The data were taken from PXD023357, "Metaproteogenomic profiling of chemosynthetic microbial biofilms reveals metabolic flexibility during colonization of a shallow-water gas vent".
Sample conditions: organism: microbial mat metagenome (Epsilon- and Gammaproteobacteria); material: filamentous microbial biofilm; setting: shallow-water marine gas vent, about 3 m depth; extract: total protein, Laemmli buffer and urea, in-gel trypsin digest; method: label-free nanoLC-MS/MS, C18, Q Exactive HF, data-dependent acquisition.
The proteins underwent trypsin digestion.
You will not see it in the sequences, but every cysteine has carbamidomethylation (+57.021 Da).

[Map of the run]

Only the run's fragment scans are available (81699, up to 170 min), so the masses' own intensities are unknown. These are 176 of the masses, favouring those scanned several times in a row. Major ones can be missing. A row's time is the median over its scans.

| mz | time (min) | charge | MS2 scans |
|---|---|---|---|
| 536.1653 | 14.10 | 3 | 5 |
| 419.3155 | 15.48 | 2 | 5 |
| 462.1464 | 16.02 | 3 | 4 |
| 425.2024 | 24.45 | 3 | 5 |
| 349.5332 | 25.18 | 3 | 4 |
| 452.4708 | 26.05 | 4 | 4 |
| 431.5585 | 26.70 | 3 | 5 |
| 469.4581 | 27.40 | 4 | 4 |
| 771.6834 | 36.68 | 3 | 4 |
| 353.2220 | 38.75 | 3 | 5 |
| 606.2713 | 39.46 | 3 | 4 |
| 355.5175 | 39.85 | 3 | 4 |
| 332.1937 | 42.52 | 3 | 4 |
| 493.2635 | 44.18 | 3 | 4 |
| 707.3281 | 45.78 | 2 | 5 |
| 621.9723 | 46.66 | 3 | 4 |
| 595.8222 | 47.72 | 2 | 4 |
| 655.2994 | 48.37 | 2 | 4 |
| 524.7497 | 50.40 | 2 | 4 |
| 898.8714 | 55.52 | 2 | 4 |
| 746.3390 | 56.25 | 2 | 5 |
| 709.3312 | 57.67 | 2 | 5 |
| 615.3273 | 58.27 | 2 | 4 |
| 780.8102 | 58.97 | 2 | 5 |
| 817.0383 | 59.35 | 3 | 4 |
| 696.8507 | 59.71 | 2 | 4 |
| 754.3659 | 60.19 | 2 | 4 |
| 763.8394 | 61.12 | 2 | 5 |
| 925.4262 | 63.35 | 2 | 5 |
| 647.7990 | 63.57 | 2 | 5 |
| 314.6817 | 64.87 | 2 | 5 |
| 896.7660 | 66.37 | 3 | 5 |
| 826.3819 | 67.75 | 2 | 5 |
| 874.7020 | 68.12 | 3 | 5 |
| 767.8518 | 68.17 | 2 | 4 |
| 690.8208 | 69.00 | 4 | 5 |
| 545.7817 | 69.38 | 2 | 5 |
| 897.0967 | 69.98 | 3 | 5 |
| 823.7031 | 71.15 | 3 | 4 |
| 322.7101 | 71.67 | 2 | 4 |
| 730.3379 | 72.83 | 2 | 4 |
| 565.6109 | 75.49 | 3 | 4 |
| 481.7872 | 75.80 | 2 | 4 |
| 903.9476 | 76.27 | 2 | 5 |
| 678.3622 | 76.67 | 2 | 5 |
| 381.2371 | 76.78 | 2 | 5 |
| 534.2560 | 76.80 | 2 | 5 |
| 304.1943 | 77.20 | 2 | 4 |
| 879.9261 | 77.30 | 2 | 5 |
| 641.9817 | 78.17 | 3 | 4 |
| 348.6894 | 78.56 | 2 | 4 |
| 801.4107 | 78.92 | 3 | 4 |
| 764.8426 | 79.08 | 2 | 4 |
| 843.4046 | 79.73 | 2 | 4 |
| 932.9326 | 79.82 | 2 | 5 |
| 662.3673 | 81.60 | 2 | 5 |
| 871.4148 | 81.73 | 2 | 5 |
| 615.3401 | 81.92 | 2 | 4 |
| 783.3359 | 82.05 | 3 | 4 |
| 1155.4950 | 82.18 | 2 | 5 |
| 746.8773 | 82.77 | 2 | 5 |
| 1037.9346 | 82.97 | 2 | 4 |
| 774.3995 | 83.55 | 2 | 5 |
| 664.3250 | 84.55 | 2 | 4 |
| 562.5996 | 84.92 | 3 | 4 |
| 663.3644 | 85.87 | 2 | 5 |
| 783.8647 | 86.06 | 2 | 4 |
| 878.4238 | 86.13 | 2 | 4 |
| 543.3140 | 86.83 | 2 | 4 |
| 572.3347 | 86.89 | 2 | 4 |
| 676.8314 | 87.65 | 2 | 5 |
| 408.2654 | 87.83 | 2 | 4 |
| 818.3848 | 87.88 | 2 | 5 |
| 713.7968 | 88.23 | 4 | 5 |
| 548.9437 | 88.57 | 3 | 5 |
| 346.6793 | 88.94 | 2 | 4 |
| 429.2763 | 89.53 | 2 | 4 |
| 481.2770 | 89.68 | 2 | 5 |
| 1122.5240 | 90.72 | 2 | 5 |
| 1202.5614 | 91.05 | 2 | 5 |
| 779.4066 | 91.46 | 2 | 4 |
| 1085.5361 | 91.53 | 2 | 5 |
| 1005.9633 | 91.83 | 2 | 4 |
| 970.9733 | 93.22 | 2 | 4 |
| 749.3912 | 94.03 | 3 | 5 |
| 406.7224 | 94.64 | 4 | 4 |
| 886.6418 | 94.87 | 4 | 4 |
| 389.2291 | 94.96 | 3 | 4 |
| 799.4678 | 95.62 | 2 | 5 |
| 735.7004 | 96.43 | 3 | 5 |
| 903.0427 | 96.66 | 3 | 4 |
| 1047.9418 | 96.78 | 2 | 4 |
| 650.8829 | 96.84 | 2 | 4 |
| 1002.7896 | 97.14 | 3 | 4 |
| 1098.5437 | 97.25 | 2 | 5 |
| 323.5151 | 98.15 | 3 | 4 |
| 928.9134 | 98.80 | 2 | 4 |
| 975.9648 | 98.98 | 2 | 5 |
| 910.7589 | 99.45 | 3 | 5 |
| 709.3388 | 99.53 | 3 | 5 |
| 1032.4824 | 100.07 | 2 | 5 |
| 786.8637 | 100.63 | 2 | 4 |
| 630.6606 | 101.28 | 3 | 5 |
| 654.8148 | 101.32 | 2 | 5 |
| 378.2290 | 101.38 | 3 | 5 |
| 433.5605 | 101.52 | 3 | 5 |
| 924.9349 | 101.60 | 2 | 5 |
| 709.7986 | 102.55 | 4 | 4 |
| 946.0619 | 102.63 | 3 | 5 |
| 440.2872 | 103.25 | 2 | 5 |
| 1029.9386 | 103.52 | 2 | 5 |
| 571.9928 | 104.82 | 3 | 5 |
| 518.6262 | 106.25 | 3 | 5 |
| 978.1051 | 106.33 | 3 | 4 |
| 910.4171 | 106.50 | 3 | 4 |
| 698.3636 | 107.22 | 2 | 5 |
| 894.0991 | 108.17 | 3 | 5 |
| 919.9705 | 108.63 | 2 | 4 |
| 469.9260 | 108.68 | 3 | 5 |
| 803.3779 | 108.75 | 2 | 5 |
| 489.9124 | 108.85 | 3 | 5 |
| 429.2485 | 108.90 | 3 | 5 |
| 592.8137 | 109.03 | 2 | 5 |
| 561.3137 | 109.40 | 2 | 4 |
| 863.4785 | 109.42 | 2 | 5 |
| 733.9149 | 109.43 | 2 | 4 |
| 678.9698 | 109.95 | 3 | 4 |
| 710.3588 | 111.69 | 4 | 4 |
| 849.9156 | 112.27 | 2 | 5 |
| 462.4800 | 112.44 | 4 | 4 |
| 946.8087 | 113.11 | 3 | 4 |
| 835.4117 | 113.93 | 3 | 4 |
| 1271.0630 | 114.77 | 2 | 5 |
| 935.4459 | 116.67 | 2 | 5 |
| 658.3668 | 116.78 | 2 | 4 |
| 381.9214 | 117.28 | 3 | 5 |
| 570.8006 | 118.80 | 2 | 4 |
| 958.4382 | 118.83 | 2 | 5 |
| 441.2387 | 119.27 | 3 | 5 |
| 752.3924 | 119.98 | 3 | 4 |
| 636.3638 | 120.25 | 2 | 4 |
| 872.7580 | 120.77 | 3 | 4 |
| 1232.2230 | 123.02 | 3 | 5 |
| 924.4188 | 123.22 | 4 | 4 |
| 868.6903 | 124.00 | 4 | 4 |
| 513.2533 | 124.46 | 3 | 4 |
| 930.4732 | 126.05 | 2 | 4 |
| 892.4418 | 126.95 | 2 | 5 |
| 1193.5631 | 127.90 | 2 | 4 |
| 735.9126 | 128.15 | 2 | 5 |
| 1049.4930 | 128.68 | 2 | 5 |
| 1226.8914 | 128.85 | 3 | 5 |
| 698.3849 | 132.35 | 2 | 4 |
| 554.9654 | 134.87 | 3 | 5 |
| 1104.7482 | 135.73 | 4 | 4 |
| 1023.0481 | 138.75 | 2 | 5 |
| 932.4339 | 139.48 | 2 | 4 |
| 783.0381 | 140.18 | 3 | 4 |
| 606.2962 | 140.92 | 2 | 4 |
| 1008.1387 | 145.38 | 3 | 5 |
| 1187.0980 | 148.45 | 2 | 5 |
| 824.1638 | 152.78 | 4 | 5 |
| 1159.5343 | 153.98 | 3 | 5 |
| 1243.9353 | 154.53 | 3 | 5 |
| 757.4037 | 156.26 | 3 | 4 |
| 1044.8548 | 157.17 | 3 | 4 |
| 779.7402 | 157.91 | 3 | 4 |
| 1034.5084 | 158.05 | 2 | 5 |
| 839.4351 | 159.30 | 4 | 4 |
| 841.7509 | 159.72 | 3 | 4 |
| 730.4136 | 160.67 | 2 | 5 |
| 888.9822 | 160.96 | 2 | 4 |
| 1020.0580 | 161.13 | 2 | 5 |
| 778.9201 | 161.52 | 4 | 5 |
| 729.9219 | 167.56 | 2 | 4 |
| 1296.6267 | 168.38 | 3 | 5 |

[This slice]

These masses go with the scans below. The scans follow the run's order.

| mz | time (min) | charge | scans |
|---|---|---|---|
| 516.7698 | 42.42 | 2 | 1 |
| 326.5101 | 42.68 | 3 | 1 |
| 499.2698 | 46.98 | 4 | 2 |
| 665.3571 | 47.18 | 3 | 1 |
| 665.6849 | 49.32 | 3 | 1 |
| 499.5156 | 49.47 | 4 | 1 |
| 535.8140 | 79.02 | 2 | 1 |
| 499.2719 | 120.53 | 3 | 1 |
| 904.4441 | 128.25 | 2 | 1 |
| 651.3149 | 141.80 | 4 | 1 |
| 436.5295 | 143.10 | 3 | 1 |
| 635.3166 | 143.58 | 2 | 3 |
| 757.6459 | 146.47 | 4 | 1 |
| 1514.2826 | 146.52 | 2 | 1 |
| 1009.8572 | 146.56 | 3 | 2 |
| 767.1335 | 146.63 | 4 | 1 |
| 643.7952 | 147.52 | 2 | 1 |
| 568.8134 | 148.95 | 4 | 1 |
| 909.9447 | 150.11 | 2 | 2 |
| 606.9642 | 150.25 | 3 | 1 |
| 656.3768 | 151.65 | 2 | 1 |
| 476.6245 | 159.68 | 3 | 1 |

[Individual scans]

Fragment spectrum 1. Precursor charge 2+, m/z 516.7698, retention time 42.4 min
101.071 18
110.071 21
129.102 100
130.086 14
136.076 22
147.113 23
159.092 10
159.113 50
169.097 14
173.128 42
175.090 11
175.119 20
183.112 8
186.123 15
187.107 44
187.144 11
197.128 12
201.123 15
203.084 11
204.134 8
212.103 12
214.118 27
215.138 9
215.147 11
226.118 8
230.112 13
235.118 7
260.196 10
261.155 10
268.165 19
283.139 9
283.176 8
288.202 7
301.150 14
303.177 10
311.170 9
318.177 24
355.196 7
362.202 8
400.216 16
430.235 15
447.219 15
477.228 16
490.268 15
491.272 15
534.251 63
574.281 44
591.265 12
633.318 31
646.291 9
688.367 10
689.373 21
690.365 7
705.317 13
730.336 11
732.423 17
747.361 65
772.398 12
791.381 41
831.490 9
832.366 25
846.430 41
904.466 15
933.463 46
Matches:
* VSVNVSEGNK 0.99
Peaks accounted for: y1-H2O (129.10), y1-NH3 (130.09), y1 (147.11), a2 (159.11), b2-H2O (169.10), internal VN-CO (186.12), b2 (187.11), internal VN (214.12), y2 (261.16), b3-H2O (268.17), y3-NH3 (301.15), y3 (318.18), b4 (400.22), y4 (447.22), y5 (534.25), y6 (633.32), y7-NH3 (730.34), y7 (747.36), y8 (846.43), y9 (933.46)

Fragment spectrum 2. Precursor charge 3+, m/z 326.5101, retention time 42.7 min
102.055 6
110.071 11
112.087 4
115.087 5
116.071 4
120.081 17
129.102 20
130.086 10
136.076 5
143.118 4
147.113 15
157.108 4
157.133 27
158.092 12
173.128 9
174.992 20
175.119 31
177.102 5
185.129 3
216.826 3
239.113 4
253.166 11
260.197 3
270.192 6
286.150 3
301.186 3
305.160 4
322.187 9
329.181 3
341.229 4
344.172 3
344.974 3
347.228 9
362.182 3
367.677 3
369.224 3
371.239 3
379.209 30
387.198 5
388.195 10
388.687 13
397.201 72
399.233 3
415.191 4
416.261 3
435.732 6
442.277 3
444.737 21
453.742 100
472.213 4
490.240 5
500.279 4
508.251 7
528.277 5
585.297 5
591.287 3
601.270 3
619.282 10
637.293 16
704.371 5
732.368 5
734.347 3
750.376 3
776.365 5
Matches:
* AIREDAFR 0.99
Peaks accounted for: imm E (102.06), imm R-NH3 (112.09), imm F (120.08), y1-H2O (157.11), a2 (157.13), y1-NH3 (158.09), y1 (175.12), b2 (185.13), internal IR (270.19), internal RE (286.15), y2-NH3 (305.16), y2 (322.19), b3 (341.23), y6-H2O 2+ (388.20), y6-NH3 2+ (388.69), y6 2+ (397.20), internal IRE (399.23), y7-H2O 2+ (444.74), y7 2+ (453.74), internal REDA (472.21), y4-H2O (490.24), y4 (508.25), b5 (585.30), y5-H2O (619.28), y5 (637.29), y6-NH3 (776.37)

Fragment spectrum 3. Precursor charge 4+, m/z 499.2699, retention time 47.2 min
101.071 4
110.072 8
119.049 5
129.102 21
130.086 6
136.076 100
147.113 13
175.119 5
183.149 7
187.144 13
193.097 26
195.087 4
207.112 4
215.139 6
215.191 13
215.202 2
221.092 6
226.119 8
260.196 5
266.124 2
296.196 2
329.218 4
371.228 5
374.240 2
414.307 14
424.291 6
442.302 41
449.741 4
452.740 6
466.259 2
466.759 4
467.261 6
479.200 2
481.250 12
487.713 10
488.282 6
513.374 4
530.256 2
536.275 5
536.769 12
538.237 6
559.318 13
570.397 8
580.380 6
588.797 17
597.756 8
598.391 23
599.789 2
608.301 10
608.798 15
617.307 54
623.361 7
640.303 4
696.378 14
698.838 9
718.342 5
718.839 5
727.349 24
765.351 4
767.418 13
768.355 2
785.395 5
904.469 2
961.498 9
Matches:
* KVTIVGYGSQGHAHANNLK 0.99
Peaks accounted for: imm Q (101.07), imm H (110.07), y1-H2O (129.10), y1-NH3 (130.09), imm Y (136.08), y1 (147.11), internal TI-CO (187.14), internal GY-CO (193.10), internal GH (195.09), internal TI (215.14), internal GY (221.09), y2 (260.20), internal GHA (266.12), b3 (329.22), internal TIVG (371.23), y3 (374.24), a4 (414.31), b4-H2O (424.29), b4 (442.30), y8 2+ (452.74), y9 2+ (481.25), y4 (488.28), y10-NH3 2+ (536.77), y5 (559.32), a6 (570.40), b6-H2O (580.38), y11 2+ (588.80), b6 (598.39), y12-H2O 2+ (608.30), y12-NH3 2+ (608.80), y12 2+ (617.31), y6 (696.38), y13 2+ (698.84), y14-H2O 2+ (718.34), y14-NH3 2+ (718.84), y14 2+ (727.35), y7 (767.42), y8 (904.47), y9 (961.50)

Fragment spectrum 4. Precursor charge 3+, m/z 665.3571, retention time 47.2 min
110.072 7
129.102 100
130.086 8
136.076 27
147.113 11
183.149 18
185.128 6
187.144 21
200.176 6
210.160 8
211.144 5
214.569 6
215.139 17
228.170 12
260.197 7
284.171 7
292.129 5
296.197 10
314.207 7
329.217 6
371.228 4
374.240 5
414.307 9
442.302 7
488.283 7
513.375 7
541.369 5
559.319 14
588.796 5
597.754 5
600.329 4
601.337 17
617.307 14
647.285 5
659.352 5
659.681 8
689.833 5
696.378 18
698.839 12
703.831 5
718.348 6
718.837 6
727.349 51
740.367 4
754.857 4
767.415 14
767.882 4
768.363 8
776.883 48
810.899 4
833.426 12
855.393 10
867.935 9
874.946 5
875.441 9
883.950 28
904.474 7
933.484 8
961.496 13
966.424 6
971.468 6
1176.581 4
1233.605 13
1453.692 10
Same neutral mass as scan 3, in a different charge state and at about the same time. Shared peaks include that scan's y6, y7, y8, y9, y11 2+, y12 2+, y13 2+ and y14 2+.
Matches:
* KVTIVGYGSQGHAHANNLK 0.99
Peaks accounted for: imm H (110.07), y1-H2O (129.10), y1-NH3 (130.09), imm Y (136.08), y1 (147.11), internal TI-CO (187.14), a2 (200.18), b2-H2O (210.16), b2-NH3 (211.14), internal TI (215.14), b2 (228.17), y2 (260.20), internal VTI-H2O (296.20), internal VTI (314.21), b3 (329.22), internal TIVG (371.23), y3 (374.24), a4 (414.31), b4 (442.30), y4 (488.28), a5 (513.38), b5 (541.37), y5 (559.32), y11 2+ (588.80), y12 2+ (617.31), precursor-H2O 3+ (659.35), precursor-NH3 3+ (659.68), y13-H2O 2+ (689.83), y6 (696.38), y13 2+ (698.84), y14-H2O 2+ (718.35), y14-NH3 2+ (718.84), y14 2+ (727.35), y7 (767.42), y15-H2O 2+ (767.88), y15-NH3 2+ (768.36), y15 2+ (776.88), y16 2+ (833.43), b17 2+ (867.94), y17-H2O 2+ (874.95), y17-NH3 2+ (875.44), y17 2+ (883.95), y8 (904.47), y18 2+ (933.48), y9 (961.50), y11 (1176.58), y12 (1233.61), y14 (1453.69)

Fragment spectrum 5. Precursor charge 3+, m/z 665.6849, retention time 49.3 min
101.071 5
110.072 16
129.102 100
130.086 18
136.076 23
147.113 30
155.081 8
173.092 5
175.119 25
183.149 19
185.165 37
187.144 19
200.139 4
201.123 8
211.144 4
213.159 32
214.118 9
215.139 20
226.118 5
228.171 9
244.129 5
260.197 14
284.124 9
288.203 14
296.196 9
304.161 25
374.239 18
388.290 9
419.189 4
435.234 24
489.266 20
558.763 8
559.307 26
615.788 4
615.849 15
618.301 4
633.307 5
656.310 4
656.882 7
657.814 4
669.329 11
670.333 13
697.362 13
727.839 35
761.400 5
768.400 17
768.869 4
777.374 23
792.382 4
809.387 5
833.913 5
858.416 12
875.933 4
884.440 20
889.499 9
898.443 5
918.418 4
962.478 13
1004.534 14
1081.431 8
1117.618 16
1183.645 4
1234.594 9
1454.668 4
Against scan 3, this peptide measures about 0.98 Da heavier. Shared peaks include that scan's y1, y2 and y3. Moved by the same mass, divided by the ion's charge: scan 3's y4 to 489.27, y6 to 697.36, y7 to 768.40, y9 to 962.48, y14 2+ to 727.84.
Matches:
* KVTIVGYGSQGHAHAN[Deamidated]NLK 0.85
* KVTIVGYGSQGHAHANN[Deamidated]LK 0.15
Peaks accounted for (top candidate): imm Q (101.07), imm H (110.07), y1-H2O (129.10), y1-NH3 (130.09), imm Y (136.08), y1 (147.11), b2-NH3 (211.14), b2 (228.17), y2 (260.20), y3 (374.24), y4 (489.27), y6 (697.36), y14 2+ (727.84), y7 (768.40), y15-NH3 2+ (768.87), y15 2+ (777.37), y16 2+ (833.91), y17-NH3 2+ (875.93), y17 2+ (884.44), y9 (962.48), y12 (1234.59), y14 (1454.67)

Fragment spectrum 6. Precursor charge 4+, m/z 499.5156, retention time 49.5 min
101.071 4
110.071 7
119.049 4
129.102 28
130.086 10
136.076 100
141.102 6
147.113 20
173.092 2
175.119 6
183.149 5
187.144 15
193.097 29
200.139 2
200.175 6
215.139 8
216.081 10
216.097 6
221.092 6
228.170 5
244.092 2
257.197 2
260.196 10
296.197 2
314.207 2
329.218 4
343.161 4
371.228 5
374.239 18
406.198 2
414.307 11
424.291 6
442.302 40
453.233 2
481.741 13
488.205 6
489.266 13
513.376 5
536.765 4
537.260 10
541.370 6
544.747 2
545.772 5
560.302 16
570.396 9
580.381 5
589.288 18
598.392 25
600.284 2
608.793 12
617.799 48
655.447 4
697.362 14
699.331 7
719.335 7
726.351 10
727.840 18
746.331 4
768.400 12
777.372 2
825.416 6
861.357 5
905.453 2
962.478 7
Same neutral mass as scan 5, at another charge and at about the same time. The peaks in common include scan 5's y2, y3, y4, y6, y7, y9, y14 2+ and y15 2+.
Matches:
* KVTIVGYGSQGHAHAN[Deamidated]NLK 0.90
* KVTIVGYGSQGHAHANN[Deamidated]LK 0.05
Peaks accounted for (top candidate): imm Q (101.07), imm H (110.07), y1-H2O (129.10), y1-NH3 (130.09), imm Y (136.08), y1 (147.11), internal TI-CO (187.14), internal GY-CO (193.10), a2 (200.18), internal TI (215.14), internal SQ (216.10), internal GY (221.09), b2 (228.17), y2 (260.20), internal VTI-H2O (296.20), internal VTI (314.21), b3 (329.22), internal N[Deamidated]NL (343.16), internal TIVG (371.23), y3 (374.24), a4 (414.31), b4-H2O (424.29), b4 (442.30), y8 2+ (453.23), y9 2+ (481.74), y4 (489.27), a5 (513.38), y10-NH3 2+ (537.26), b5 (541.37), y10 2+ (545.77), y5 (560.30), a6 (570.40), b6-H2O (580.38), y11 2+ (589.29), b6 (598.39), y12-H2O 2+ (608.79), y12 2+ (617.80), y6 (697.36), y13 2+ (699.33), y14 2+ (727.84), y7 (768.40), y15 2+ (777.37), y8 (905.45), y9 (962.48)

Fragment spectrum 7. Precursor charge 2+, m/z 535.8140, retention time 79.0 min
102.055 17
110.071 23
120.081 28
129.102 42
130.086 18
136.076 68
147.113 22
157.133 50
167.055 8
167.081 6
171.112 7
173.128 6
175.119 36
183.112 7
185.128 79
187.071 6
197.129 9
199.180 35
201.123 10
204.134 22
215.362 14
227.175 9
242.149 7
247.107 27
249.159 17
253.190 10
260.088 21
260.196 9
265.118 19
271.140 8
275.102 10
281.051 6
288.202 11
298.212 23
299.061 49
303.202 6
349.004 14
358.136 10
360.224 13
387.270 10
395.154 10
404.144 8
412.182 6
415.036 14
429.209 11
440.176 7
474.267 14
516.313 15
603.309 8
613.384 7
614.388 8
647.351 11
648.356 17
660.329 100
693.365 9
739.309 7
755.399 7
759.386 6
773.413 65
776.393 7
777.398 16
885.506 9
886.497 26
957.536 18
Matches:
* IAIIGENGVGK 0.99
Peaks accounted for: imm E (102.06), y1-H2O (129.10), y1-NH3 (130.09), y1 (147.11), a2 (157.13), b2 (185.13), y2 (204.13), internal NGV (271.14), b3 (298.21), y3 (303.20), internal GENG (358.14), y4 (360.22), y5 (474.27), y6 (603.31), y7 (660.33), y8-H2O (755.40), y8 (773.41), y9 (886.50), y10 (957.54)

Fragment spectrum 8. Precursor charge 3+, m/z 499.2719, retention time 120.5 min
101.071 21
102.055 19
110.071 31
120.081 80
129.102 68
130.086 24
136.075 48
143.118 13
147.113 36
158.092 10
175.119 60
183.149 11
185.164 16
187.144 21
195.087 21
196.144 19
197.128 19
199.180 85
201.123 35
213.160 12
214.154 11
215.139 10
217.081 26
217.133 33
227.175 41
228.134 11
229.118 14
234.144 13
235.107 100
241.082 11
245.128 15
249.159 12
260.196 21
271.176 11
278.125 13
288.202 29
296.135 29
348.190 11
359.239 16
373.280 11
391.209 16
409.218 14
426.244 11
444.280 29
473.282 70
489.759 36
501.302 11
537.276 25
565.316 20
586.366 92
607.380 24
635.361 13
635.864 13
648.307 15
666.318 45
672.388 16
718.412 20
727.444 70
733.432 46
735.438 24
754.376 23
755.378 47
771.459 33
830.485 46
Matches:
* GHTLQEPFLNALR 0.99
Peaks accounted for: imm Q (101.07), imm E (102.06), imm H (110.07), imm F (120.08), y1-NH3 (158.09), y1 (175.12), b2 (195.09), y2-NH3 (271.18), b3-H2O (278.13), y2 (288.20), b3 (296.14), y3 (359.24), b4-H2O (391.21), b4 (409.22), y4 (473.28), b5 (537.28), y5 (586.37), b6-H2O (648.31), b6 (666.32), y6 (733.43), y7 (830.49)

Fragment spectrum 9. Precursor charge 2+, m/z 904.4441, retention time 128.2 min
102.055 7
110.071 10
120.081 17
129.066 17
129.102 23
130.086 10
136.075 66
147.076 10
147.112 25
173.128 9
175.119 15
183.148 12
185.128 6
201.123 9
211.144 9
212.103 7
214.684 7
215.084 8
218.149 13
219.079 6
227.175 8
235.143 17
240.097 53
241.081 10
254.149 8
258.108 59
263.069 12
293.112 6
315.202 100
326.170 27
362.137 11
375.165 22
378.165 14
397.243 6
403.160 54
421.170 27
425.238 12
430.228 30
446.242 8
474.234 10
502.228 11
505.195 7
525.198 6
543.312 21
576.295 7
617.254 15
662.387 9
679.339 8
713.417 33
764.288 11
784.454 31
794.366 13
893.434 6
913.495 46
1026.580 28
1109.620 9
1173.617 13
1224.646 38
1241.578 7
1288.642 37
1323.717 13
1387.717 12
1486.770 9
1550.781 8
Matches: not identified

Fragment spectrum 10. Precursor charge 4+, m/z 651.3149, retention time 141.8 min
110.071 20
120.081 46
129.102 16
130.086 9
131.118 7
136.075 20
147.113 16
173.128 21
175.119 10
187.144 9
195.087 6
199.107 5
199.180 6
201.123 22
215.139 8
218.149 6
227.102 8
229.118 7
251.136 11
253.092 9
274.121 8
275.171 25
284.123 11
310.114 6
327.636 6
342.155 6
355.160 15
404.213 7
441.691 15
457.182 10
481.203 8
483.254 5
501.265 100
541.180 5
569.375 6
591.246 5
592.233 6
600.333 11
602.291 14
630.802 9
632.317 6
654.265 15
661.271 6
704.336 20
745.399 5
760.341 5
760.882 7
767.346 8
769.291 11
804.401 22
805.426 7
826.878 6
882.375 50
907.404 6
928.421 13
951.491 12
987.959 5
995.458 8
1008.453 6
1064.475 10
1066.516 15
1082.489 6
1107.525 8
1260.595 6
Matches:
* LCQHDLDISIFGHDFGFVPEGAK 0.99
Peaks accounted for: imm H (110.07), imm F (120.08), y1-H2O (129.10), y1-NH3 (130.09), y1 (147.11), internal GH (195.09), internal PE-CO (199.11), y2-NH3 (201.12), y2 (218.15), internal PE (227.10), internal DL (229.12), y5 2+ (251.14), internal HD (253.09), b2 (274.12), y3 (275.17), internal PEG (284.12), internal GHD (310.11), b5 2+ (327.64), internal FGH (342.16), internal PEGA (355.16), y4 (404.21), b7 2+ (441.69), internal FGHD (457.18), internal HDLD (481.20), y5-H2O (483.25), y5 (501.27), internal CQHD (541.18), y6 (600.33), y11 2+ (602.29), y12 2+ (630.80), b5 (654.27), y13 2+ (704.34), y14 2+ (760.88), b6 (767.35), y15 2+ (804.40), b7 (882.38), b16 2+ (928.42), y9 (951.49), b8 (995.46), b9-H2O (1064.48), y10 (1066.52), b9 (1082.49), y12 (1260.60)

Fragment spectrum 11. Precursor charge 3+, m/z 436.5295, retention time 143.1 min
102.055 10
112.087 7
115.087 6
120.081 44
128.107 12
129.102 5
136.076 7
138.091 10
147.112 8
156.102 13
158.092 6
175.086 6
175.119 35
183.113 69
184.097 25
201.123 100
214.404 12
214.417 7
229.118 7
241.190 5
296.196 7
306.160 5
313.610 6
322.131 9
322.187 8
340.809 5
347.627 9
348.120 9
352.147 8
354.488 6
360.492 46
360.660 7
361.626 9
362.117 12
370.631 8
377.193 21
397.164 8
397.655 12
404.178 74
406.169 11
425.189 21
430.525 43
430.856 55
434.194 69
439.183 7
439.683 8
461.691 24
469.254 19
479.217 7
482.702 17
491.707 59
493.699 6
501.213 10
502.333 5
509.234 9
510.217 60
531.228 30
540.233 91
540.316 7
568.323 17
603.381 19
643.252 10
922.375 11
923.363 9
Matches: unknown

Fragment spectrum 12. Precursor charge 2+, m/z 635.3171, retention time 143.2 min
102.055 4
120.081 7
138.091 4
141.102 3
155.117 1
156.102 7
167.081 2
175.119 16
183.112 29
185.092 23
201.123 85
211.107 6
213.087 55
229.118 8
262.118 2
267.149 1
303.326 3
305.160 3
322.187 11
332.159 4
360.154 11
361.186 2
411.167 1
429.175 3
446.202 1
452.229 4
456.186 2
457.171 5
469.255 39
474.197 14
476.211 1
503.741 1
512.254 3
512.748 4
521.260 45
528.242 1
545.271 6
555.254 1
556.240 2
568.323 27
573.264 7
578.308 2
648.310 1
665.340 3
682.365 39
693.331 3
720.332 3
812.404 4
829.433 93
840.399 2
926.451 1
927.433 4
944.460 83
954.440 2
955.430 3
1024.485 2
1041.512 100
Matches:
* EVPDFNVFFR 0.99
Peaks accounted for: a1 (102.06), imm F (120.08), y1 (175.12), internal PD-CO (185.09), a2 (201.12), b2-H2O (211.11), internal PD (213.09), b2 (229.12), internal FN (262.12), y2-NH3 (305.16), y2 (322.19), internal PDF (360.15), internal FNV (361.19), y3-NH3 (452.23), y3 (469.26), internal PDFN (474.20), internal DFNV (476.21), y8-H2O 2+ (512.25), y8-NH3 2+ (512.75), y8 2+ (521.26), y4 (568.32), internal PDFNV (573.26), y5-NH3 (665.34), y5 (682.37), internal PDFNVF (720.33), y6-NH3 (812.40), y6 (829.43), y7-H2O (926.45), y7-NH3 (927.43), y7 (944.46), y8-NH3 (1024.49), y8 (1041.51)

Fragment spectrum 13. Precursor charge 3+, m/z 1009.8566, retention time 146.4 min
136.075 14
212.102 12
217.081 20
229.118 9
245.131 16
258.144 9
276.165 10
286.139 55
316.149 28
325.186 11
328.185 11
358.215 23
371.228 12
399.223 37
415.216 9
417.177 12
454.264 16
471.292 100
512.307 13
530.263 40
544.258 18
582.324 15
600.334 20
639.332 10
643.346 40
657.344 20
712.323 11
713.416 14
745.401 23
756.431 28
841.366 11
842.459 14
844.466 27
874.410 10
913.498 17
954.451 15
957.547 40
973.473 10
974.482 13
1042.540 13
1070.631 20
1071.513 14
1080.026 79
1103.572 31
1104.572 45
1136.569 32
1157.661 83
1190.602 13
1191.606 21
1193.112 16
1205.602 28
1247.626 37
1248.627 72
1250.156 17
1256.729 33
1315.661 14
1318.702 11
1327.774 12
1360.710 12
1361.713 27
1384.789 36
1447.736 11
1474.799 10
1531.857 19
Matches:
* ADVIMILLPDENQKEIYEAEIEPNLK 0.99
Peaks accounted for: imm Y (136.08), internal PN (212.10), internal IM (245.13), a3 (258.14), b3 (286.14), internal PNL (325.19), internal DVI (328.19), internal IMI (358.22), a4 (371.23), b4 (399.22), y4-NH3 (454.26), y4 (471.29), b5 (530.26), y5-H2O (582.32), y5 (600.33), b6 (643.35), internal PDENQK (712.32), y6 (713.42), b7 (756.43), y7 (842.46), y8 (913.50), y9 (1042.54), y18-NH3 2+ (1071.51), y18 2+ (1080.03), y19 2+ (1136.57), y20 2+ (1193.11), y10 (1205.60), y12 (1447.74)

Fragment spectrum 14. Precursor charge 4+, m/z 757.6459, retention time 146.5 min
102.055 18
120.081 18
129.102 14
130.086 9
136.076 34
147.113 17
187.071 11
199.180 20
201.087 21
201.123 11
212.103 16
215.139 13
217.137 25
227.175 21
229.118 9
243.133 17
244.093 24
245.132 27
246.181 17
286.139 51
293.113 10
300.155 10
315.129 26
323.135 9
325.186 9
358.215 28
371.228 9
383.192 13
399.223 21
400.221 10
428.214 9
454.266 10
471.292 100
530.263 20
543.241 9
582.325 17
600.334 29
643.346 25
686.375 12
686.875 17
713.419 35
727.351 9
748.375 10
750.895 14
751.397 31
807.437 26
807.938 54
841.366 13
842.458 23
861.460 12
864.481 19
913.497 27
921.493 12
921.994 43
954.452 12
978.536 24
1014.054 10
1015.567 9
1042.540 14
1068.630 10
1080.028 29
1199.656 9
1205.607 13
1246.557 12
Same neutral mass as scan 13, at another charge and at about the same time. Recurring here: scan 13's y4, y5, y6, y7, y8, y9, y10 and y18 2+.
Matches:
* ADVIMILLPDENQKEIYEAEIEPNLK 0.99
Peaks accounted for: imm E (102.06), y1-H2O (129.10), y1-NH3 (130.09), imm Y (136.08), y1 (147.11), b2 (187.07), b3 (286.14), internal PNL (325.19), internal IMI (358.22), a4 (371.23), b4 (399.22), y4-NH3 (454.27), y4 (471.29), b5 (530.26), y5-H2O (582.33), y5 (600.33), b6 (643.35), y6 (713.42), y7 (842.46), y8 (913.50), y9 (1042.54), y18 2+ (1080.03), y10 (1205.61)

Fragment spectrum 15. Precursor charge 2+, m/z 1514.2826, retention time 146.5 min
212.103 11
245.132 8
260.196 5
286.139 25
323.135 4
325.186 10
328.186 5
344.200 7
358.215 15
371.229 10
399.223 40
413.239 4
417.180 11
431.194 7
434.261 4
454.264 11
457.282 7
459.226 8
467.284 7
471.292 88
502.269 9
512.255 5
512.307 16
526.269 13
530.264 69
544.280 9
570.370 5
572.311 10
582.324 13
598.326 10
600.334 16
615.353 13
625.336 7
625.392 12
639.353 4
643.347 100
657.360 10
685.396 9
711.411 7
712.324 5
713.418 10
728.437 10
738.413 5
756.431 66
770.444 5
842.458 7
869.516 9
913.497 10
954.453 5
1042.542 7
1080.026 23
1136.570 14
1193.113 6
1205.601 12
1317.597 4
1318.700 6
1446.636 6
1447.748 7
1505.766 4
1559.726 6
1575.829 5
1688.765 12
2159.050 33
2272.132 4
Same neutral mass as scan 13, at another charge and at about the same time. The peaks in common include that scan's y6, y7, y8, y9, y10, y18 2+, y19 2+ and y20 2+.
Matches:
* ADVIMILLPDENQKEIYEAEIEPNLK 0.99
Peaks accounted for: internal PN (212.10), internal IM (245.13), y2 (260.20), b3 (286.14), internal PNL (325.19), internal DVI (328.19), internal VIM (344.20), internal IMI (358.22), a4 (371.23), b4 (399.22), y4-NH3 (454.26), internal VIMI (457.28), internal DVIM (459.23), y4 (471.29), a5 (502.27), b5-H2O (512.26), b5 (530.26), y5-H2O (582.32), y5 (600.33), a6 (615.35), b6-H2O (625.34), b6 (643.35), internal PDENQK (712.32), y6 (713.42), a7 (728.44), b7 (756.43), y7 (842.46), b8 (869.52), y8 (913.50), y9 (1042.54), y18 2+ (1080.03), y19 2+ (1136.57), y20 2+ (1193.11), y10 (1205.60), precursor-NH3 2+ (1505.77), y13 (1575.83), y18 (2159.05), y19 (2272.13)

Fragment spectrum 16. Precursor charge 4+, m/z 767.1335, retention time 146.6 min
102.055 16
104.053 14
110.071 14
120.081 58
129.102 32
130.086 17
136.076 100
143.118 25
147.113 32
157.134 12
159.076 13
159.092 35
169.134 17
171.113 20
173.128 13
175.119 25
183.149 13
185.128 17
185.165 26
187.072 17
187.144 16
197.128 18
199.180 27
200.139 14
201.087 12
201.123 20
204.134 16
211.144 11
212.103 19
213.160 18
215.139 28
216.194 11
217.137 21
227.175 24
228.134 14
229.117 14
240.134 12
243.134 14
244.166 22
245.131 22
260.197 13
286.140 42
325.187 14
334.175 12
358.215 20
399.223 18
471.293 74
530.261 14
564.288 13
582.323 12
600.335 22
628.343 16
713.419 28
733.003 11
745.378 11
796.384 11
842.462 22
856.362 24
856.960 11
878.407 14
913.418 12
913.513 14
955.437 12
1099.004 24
Matches:
* ADVIMILLPDENQKEIYEAEIEPNLK with a potassium ion in place of a proton (+37.956 Da); the site is not settled 0.40
* none of these 0.60
Peaks accounted for: imm E (102.06), imm M (104.05), y1-H2O (129.10), y1-NH3 (130.09), imm Y (136.08), y1 (147.11), a2 (159.08), b2 (187.07), y2 (260.20), b3 (286.14), internal PNL (325.19), internal IMI (358.22), b4 (399.22), y4 (471.29), b5 (530.26), y5-H2O (582.32), y5 (600.34), y6 (713.42), y18 3+ (733.00), y7 (842.46), y18 2+ (1099.00)

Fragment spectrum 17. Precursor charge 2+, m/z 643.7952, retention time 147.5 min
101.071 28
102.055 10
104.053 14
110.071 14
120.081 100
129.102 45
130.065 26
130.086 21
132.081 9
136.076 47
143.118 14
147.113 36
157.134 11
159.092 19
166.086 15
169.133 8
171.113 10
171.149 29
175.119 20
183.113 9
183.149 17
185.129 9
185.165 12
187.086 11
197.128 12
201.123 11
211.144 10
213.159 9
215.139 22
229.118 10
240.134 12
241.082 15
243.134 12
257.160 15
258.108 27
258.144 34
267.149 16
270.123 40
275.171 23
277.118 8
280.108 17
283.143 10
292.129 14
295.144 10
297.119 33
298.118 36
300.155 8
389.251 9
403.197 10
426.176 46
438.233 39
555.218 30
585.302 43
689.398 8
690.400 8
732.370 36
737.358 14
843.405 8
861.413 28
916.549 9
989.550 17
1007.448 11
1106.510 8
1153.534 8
Matches:
* [Gln->pyro-Glu]-QWQEFFYQK 0.99
Peaks accounted for: imm Q (101.07), imm E (102.06), imm F (120.08), y1-H2O (129.10), y1-NH3 (130.09), imm Y (136.08), y1 (147.11), imm W (159.09), y2-H2O (257.16), internal QE (258.11), y2-NH3 (258.14), internal FF-CO (267.15), a2 (270.12), y2 (275.17), internal EF (277.12), b2-H2O (280.11), internal YQ (292.13), internal FF (295.14), b2 (298.12), b3 (426.18), y3 (438.23), b4 (555.22), y4 (585.30), y5 (732.37), y6-H2O (843.41), y6 (861.41)

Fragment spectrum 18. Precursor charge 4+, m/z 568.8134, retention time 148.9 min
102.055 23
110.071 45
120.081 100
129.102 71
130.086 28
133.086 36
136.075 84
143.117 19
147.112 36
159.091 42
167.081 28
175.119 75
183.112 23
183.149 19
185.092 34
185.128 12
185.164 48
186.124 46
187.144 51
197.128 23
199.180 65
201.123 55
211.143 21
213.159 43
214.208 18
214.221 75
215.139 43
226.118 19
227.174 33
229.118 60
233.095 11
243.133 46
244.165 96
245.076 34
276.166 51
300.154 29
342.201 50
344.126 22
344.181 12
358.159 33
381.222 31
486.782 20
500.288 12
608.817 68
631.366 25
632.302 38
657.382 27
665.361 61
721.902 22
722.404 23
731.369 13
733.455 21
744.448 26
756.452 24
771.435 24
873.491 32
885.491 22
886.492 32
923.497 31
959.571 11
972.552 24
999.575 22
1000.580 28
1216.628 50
Matches:
* IADFQGVVLIDEVELHLHPK 0.99
Peaks accounted for: imm E (102.06), imm H (110.07), imm F (120.08), y1-H2O (129.10), y1-NH3 (130.09), y1 (147.11), b2 (185.13), y2 (244.17), b3 (300.15), internal LID (342.20), internal IDE (358.16), y3 (381.22), y8 2+ (486.78), y10 2+ (608.82), y5 (631.37), b6 (632.30), y11 2+ (665.36), y12 2+ (721.90), y12 2+ isotope (722.40), b7 (731.37), y6 (744.45), y13 2+ (771.44), y7 (873.49), y8 (972.55), y10 (1216.63)

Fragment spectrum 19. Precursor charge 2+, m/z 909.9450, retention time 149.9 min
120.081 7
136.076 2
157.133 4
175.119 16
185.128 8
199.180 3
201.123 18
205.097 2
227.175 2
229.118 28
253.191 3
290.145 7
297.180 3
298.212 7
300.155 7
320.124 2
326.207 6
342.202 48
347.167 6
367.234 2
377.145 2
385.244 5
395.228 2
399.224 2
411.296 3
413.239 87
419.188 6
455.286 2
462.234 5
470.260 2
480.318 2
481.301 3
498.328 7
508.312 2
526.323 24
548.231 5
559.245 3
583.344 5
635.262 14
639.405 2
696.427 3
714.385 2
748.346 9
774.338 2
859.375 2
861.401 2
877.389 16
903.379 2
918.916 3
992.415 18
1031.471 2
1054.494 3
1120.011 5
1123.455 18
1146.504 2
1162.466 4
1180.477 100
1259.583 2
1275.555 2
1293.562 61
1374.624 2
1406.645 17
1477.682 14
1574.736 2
Matches:
* DIIAILGMDELSEEDR 0.99
Peaks accounted for: internal IA-CO (157.13), y1 (175.12), internal IA (185.13), internal II-CO (199.18), a2 (201.12), internal II (227.18), b2 (229.12), y2 (290.15), internal IIA (298.21), b3 (342.20), a4 (385.24), b4-H2O (395.23), internal IIAI (411.30), b4 (413.24), y3 (419.19), a5 (498.33), b5-H2O (508.31), b5 (526.32), y4 (548.23), y5 (635.26), b6 (639.41), b7 (696.43), y6 (748.35), y7-H2O (859.38), y7 (877.39), y8 (992.42), y9 (1123.46), y10-H2O (1162.47), y10 (1180.48), y11-H2O (1275.56), y11 (1293.56), y12 (1406.65), y13 (1477.68)

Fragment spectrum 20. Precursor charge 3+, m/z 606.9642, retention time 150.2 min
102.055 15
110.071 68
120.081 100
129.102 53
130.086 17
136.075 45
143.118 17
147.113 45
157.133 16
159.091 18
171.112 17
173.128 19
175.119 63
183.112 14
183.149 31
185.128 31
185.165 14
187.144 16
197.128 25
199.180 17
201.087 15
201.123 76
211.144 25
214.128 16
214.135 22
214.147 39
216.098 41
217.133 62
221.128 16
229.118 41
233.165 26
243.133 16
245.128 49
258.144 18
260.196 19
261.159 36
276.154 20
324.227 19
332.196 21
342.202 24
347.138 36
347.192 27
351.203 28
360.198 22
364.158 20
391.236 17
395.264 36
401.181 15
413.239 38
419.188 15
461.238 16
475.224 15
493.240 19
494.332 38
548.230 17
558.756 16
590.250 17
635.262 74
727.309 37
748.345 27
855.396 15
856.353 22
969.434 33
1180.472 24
Same neutral mass as scan 19, in a different charge state and at about the same time. Shared peaks include scan 19's b3, b4, y1, y3, y4, y5, y6 and y10.
Matches:
* DIIAILGMDELSEEDR 0.99
Peaks accounted for: imm E (102.06), y1 (175.12), a2 (201.12), b2 (229.12), b3 (342.20), y3-H2O (401.18), b4 (413.24), y3 (419.19), y4 (548.23), y5 (635.26), y6 (748.35), y10 (1180.47)

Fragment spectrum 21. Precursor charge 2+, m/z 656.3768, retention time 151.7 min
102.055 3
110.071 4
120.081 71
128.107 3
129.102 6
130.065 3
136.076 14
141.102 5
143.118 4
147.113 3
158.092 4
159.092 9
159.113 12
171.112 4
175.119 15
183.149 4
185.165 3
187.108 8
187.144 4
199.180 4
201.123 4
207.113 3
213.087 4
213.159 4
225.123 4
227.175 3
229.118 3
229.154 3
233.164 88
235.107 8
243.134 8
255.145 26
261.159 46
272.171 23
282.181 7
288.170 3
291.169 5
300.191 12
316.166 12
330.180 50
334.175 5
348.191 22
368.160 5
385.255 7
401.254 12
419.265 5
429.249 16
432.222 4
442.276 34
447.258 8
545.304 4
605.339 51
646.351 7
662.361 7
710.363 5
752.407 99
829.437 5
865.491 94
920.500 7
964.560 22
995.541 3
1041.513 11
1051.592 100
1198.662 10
Matches:
* LFSVLFYGLPR 0.99
Peaks accounted for: imm F (120.08), imm Y (136.08), internal GL-CO (143.12), y1-NH3 (158.09), internal SV-CO (159.11), internal GL (171.11), y1 (175.12), internal VL-CO (185.17), internal SV (187.11), internal FS-CO (207.11), internal VL (213.16), a2 (233.16), internal FS (235.11), y2-NH3 (255.15), b2 (261.16), y2 (272.17), internal SVL-H2O (282.18), internal SVL (300.19), internal FSV-H2O (316.17), b3-H2O (330.18), internal FSV (334.18), b3 (348.19), internal FYG (368.16), y3 (385.26), a4 (419.27), b4-H2O (429.25), y4 (442.28), b4 (447.26), y5 (605.34), y6 (752.41), y7 (865.49), y8 (964.56), y9 (1051.59), y10 (1198.66)

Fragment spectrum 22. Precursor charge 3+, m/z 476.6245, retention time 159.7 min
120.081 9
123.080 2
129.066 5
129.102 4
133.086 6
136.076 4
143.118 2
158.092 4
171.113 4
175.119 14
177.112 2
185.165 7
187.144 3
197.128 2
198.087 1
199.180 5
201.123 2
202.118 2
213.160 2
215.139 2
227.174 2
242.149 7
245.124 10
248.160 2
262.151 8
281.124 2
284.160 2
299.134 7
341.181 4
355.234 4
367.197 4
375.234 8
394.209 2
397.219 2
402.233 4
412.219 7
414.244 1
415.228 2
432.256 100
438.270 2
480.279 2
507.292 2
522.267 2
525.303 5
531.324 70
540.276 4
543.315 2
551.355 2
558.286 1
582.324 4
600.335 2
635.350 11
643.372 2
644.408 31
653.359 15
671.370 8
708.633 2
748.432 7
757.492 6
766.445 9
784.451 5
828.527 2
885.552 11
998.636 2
Matches:
* AGSTIIGALLVGLSR 0.99
Peaks accounted for: b2 (129.07), internal IG-CO (143.12), y1-NH3 (158.09), internal IG (171.11), y1 (175.12), internal LV-CO (185.17), internal TI-CO (187.14), internal TI-H2O (197.13), b3-H2O (198.09), internal II-CO (199.18), internal LS (201.12), internal LV (213.16), internal TI (215.14), internal II (227.17), internal IGA (242.15), y2-NH3 (245.12), y2 (262.15), b4-H2O (299.13), internal IIGA (355.23), y3 (375.23), b5-H2O (412.22), y4-H2O (414.24), y4-NH3 (415.23), y4 (432.26), b6-H2O (525.30), y5 (531.32), b6 (543.32), b7-H2O (582.32), b7 (600.34), a8 (643.37), y6 (644.41), b8-H2O (653.36), b8 (671.37), y7 (757.49), b9-H2O (766.45), b9 (784.45), y8 (828.53), y9 (885.55), y10 (998.64)

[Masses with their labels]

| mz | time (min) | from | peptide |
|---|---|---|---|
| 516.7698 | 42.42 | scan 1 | VSVNVSEGNK |
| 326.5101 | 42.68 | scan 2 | AIREDAFR |
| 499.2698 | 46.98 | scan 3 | KVTIVGYGSQGHAHANNLK |
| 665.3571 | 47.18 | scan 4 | KVTIVGYGSQGHAHANNLK |
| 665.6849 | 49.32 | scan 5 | KVTIVGYGSQGHAHAN[Deamidated]NLK (site uncertain) |
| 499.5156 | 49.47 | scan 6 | KVTIVGYGSQGHAHAN[Deamidated]NLK (site uncertain) |
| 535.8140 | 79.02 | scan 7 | IAIIGENGVGK |
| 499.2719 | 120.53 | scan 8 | GHTLQEPFLNALR |
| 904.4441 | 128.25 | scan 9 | unlabelled |
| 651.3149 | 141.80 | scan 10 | LCQHDLDISIFGHDFGFVPEGAK |
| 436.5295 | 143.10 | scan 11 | unlabelled |
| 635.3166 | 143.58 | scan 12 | EVPDFNVFFR |
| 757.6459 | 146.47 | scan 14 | ADVIMILLPDENQKEIYEAEIEPNLK |
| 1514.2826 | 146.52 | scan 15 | ADVIMILLPDENQKEIYEAEIEPNLK |
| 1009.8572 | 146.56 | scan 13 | ADVIMILLPDENQKEIYEAEIEPNLK |
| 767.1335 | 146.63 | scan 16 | ADVIMILLPDENQKEIYEAEIEPNLK plus a potassium ion in place of a proton (+37.956 Da), site not determined (only a guess) |
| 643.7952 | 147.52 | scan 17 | [Gln->pyro-Glu]-QWQEFFYQK |
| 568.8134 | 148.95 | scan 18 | IADFQGVVLIDEVELHLHPK |
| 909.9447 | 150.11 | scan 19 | DIIAILGMDELSEEDR |
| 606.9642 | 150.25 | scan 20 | DIIAILGMDELSEEDR |
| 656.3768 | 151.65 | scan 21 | LFSVLFYGLPR |
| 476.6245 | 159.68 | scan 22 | AGSTIIGALLVGLSR |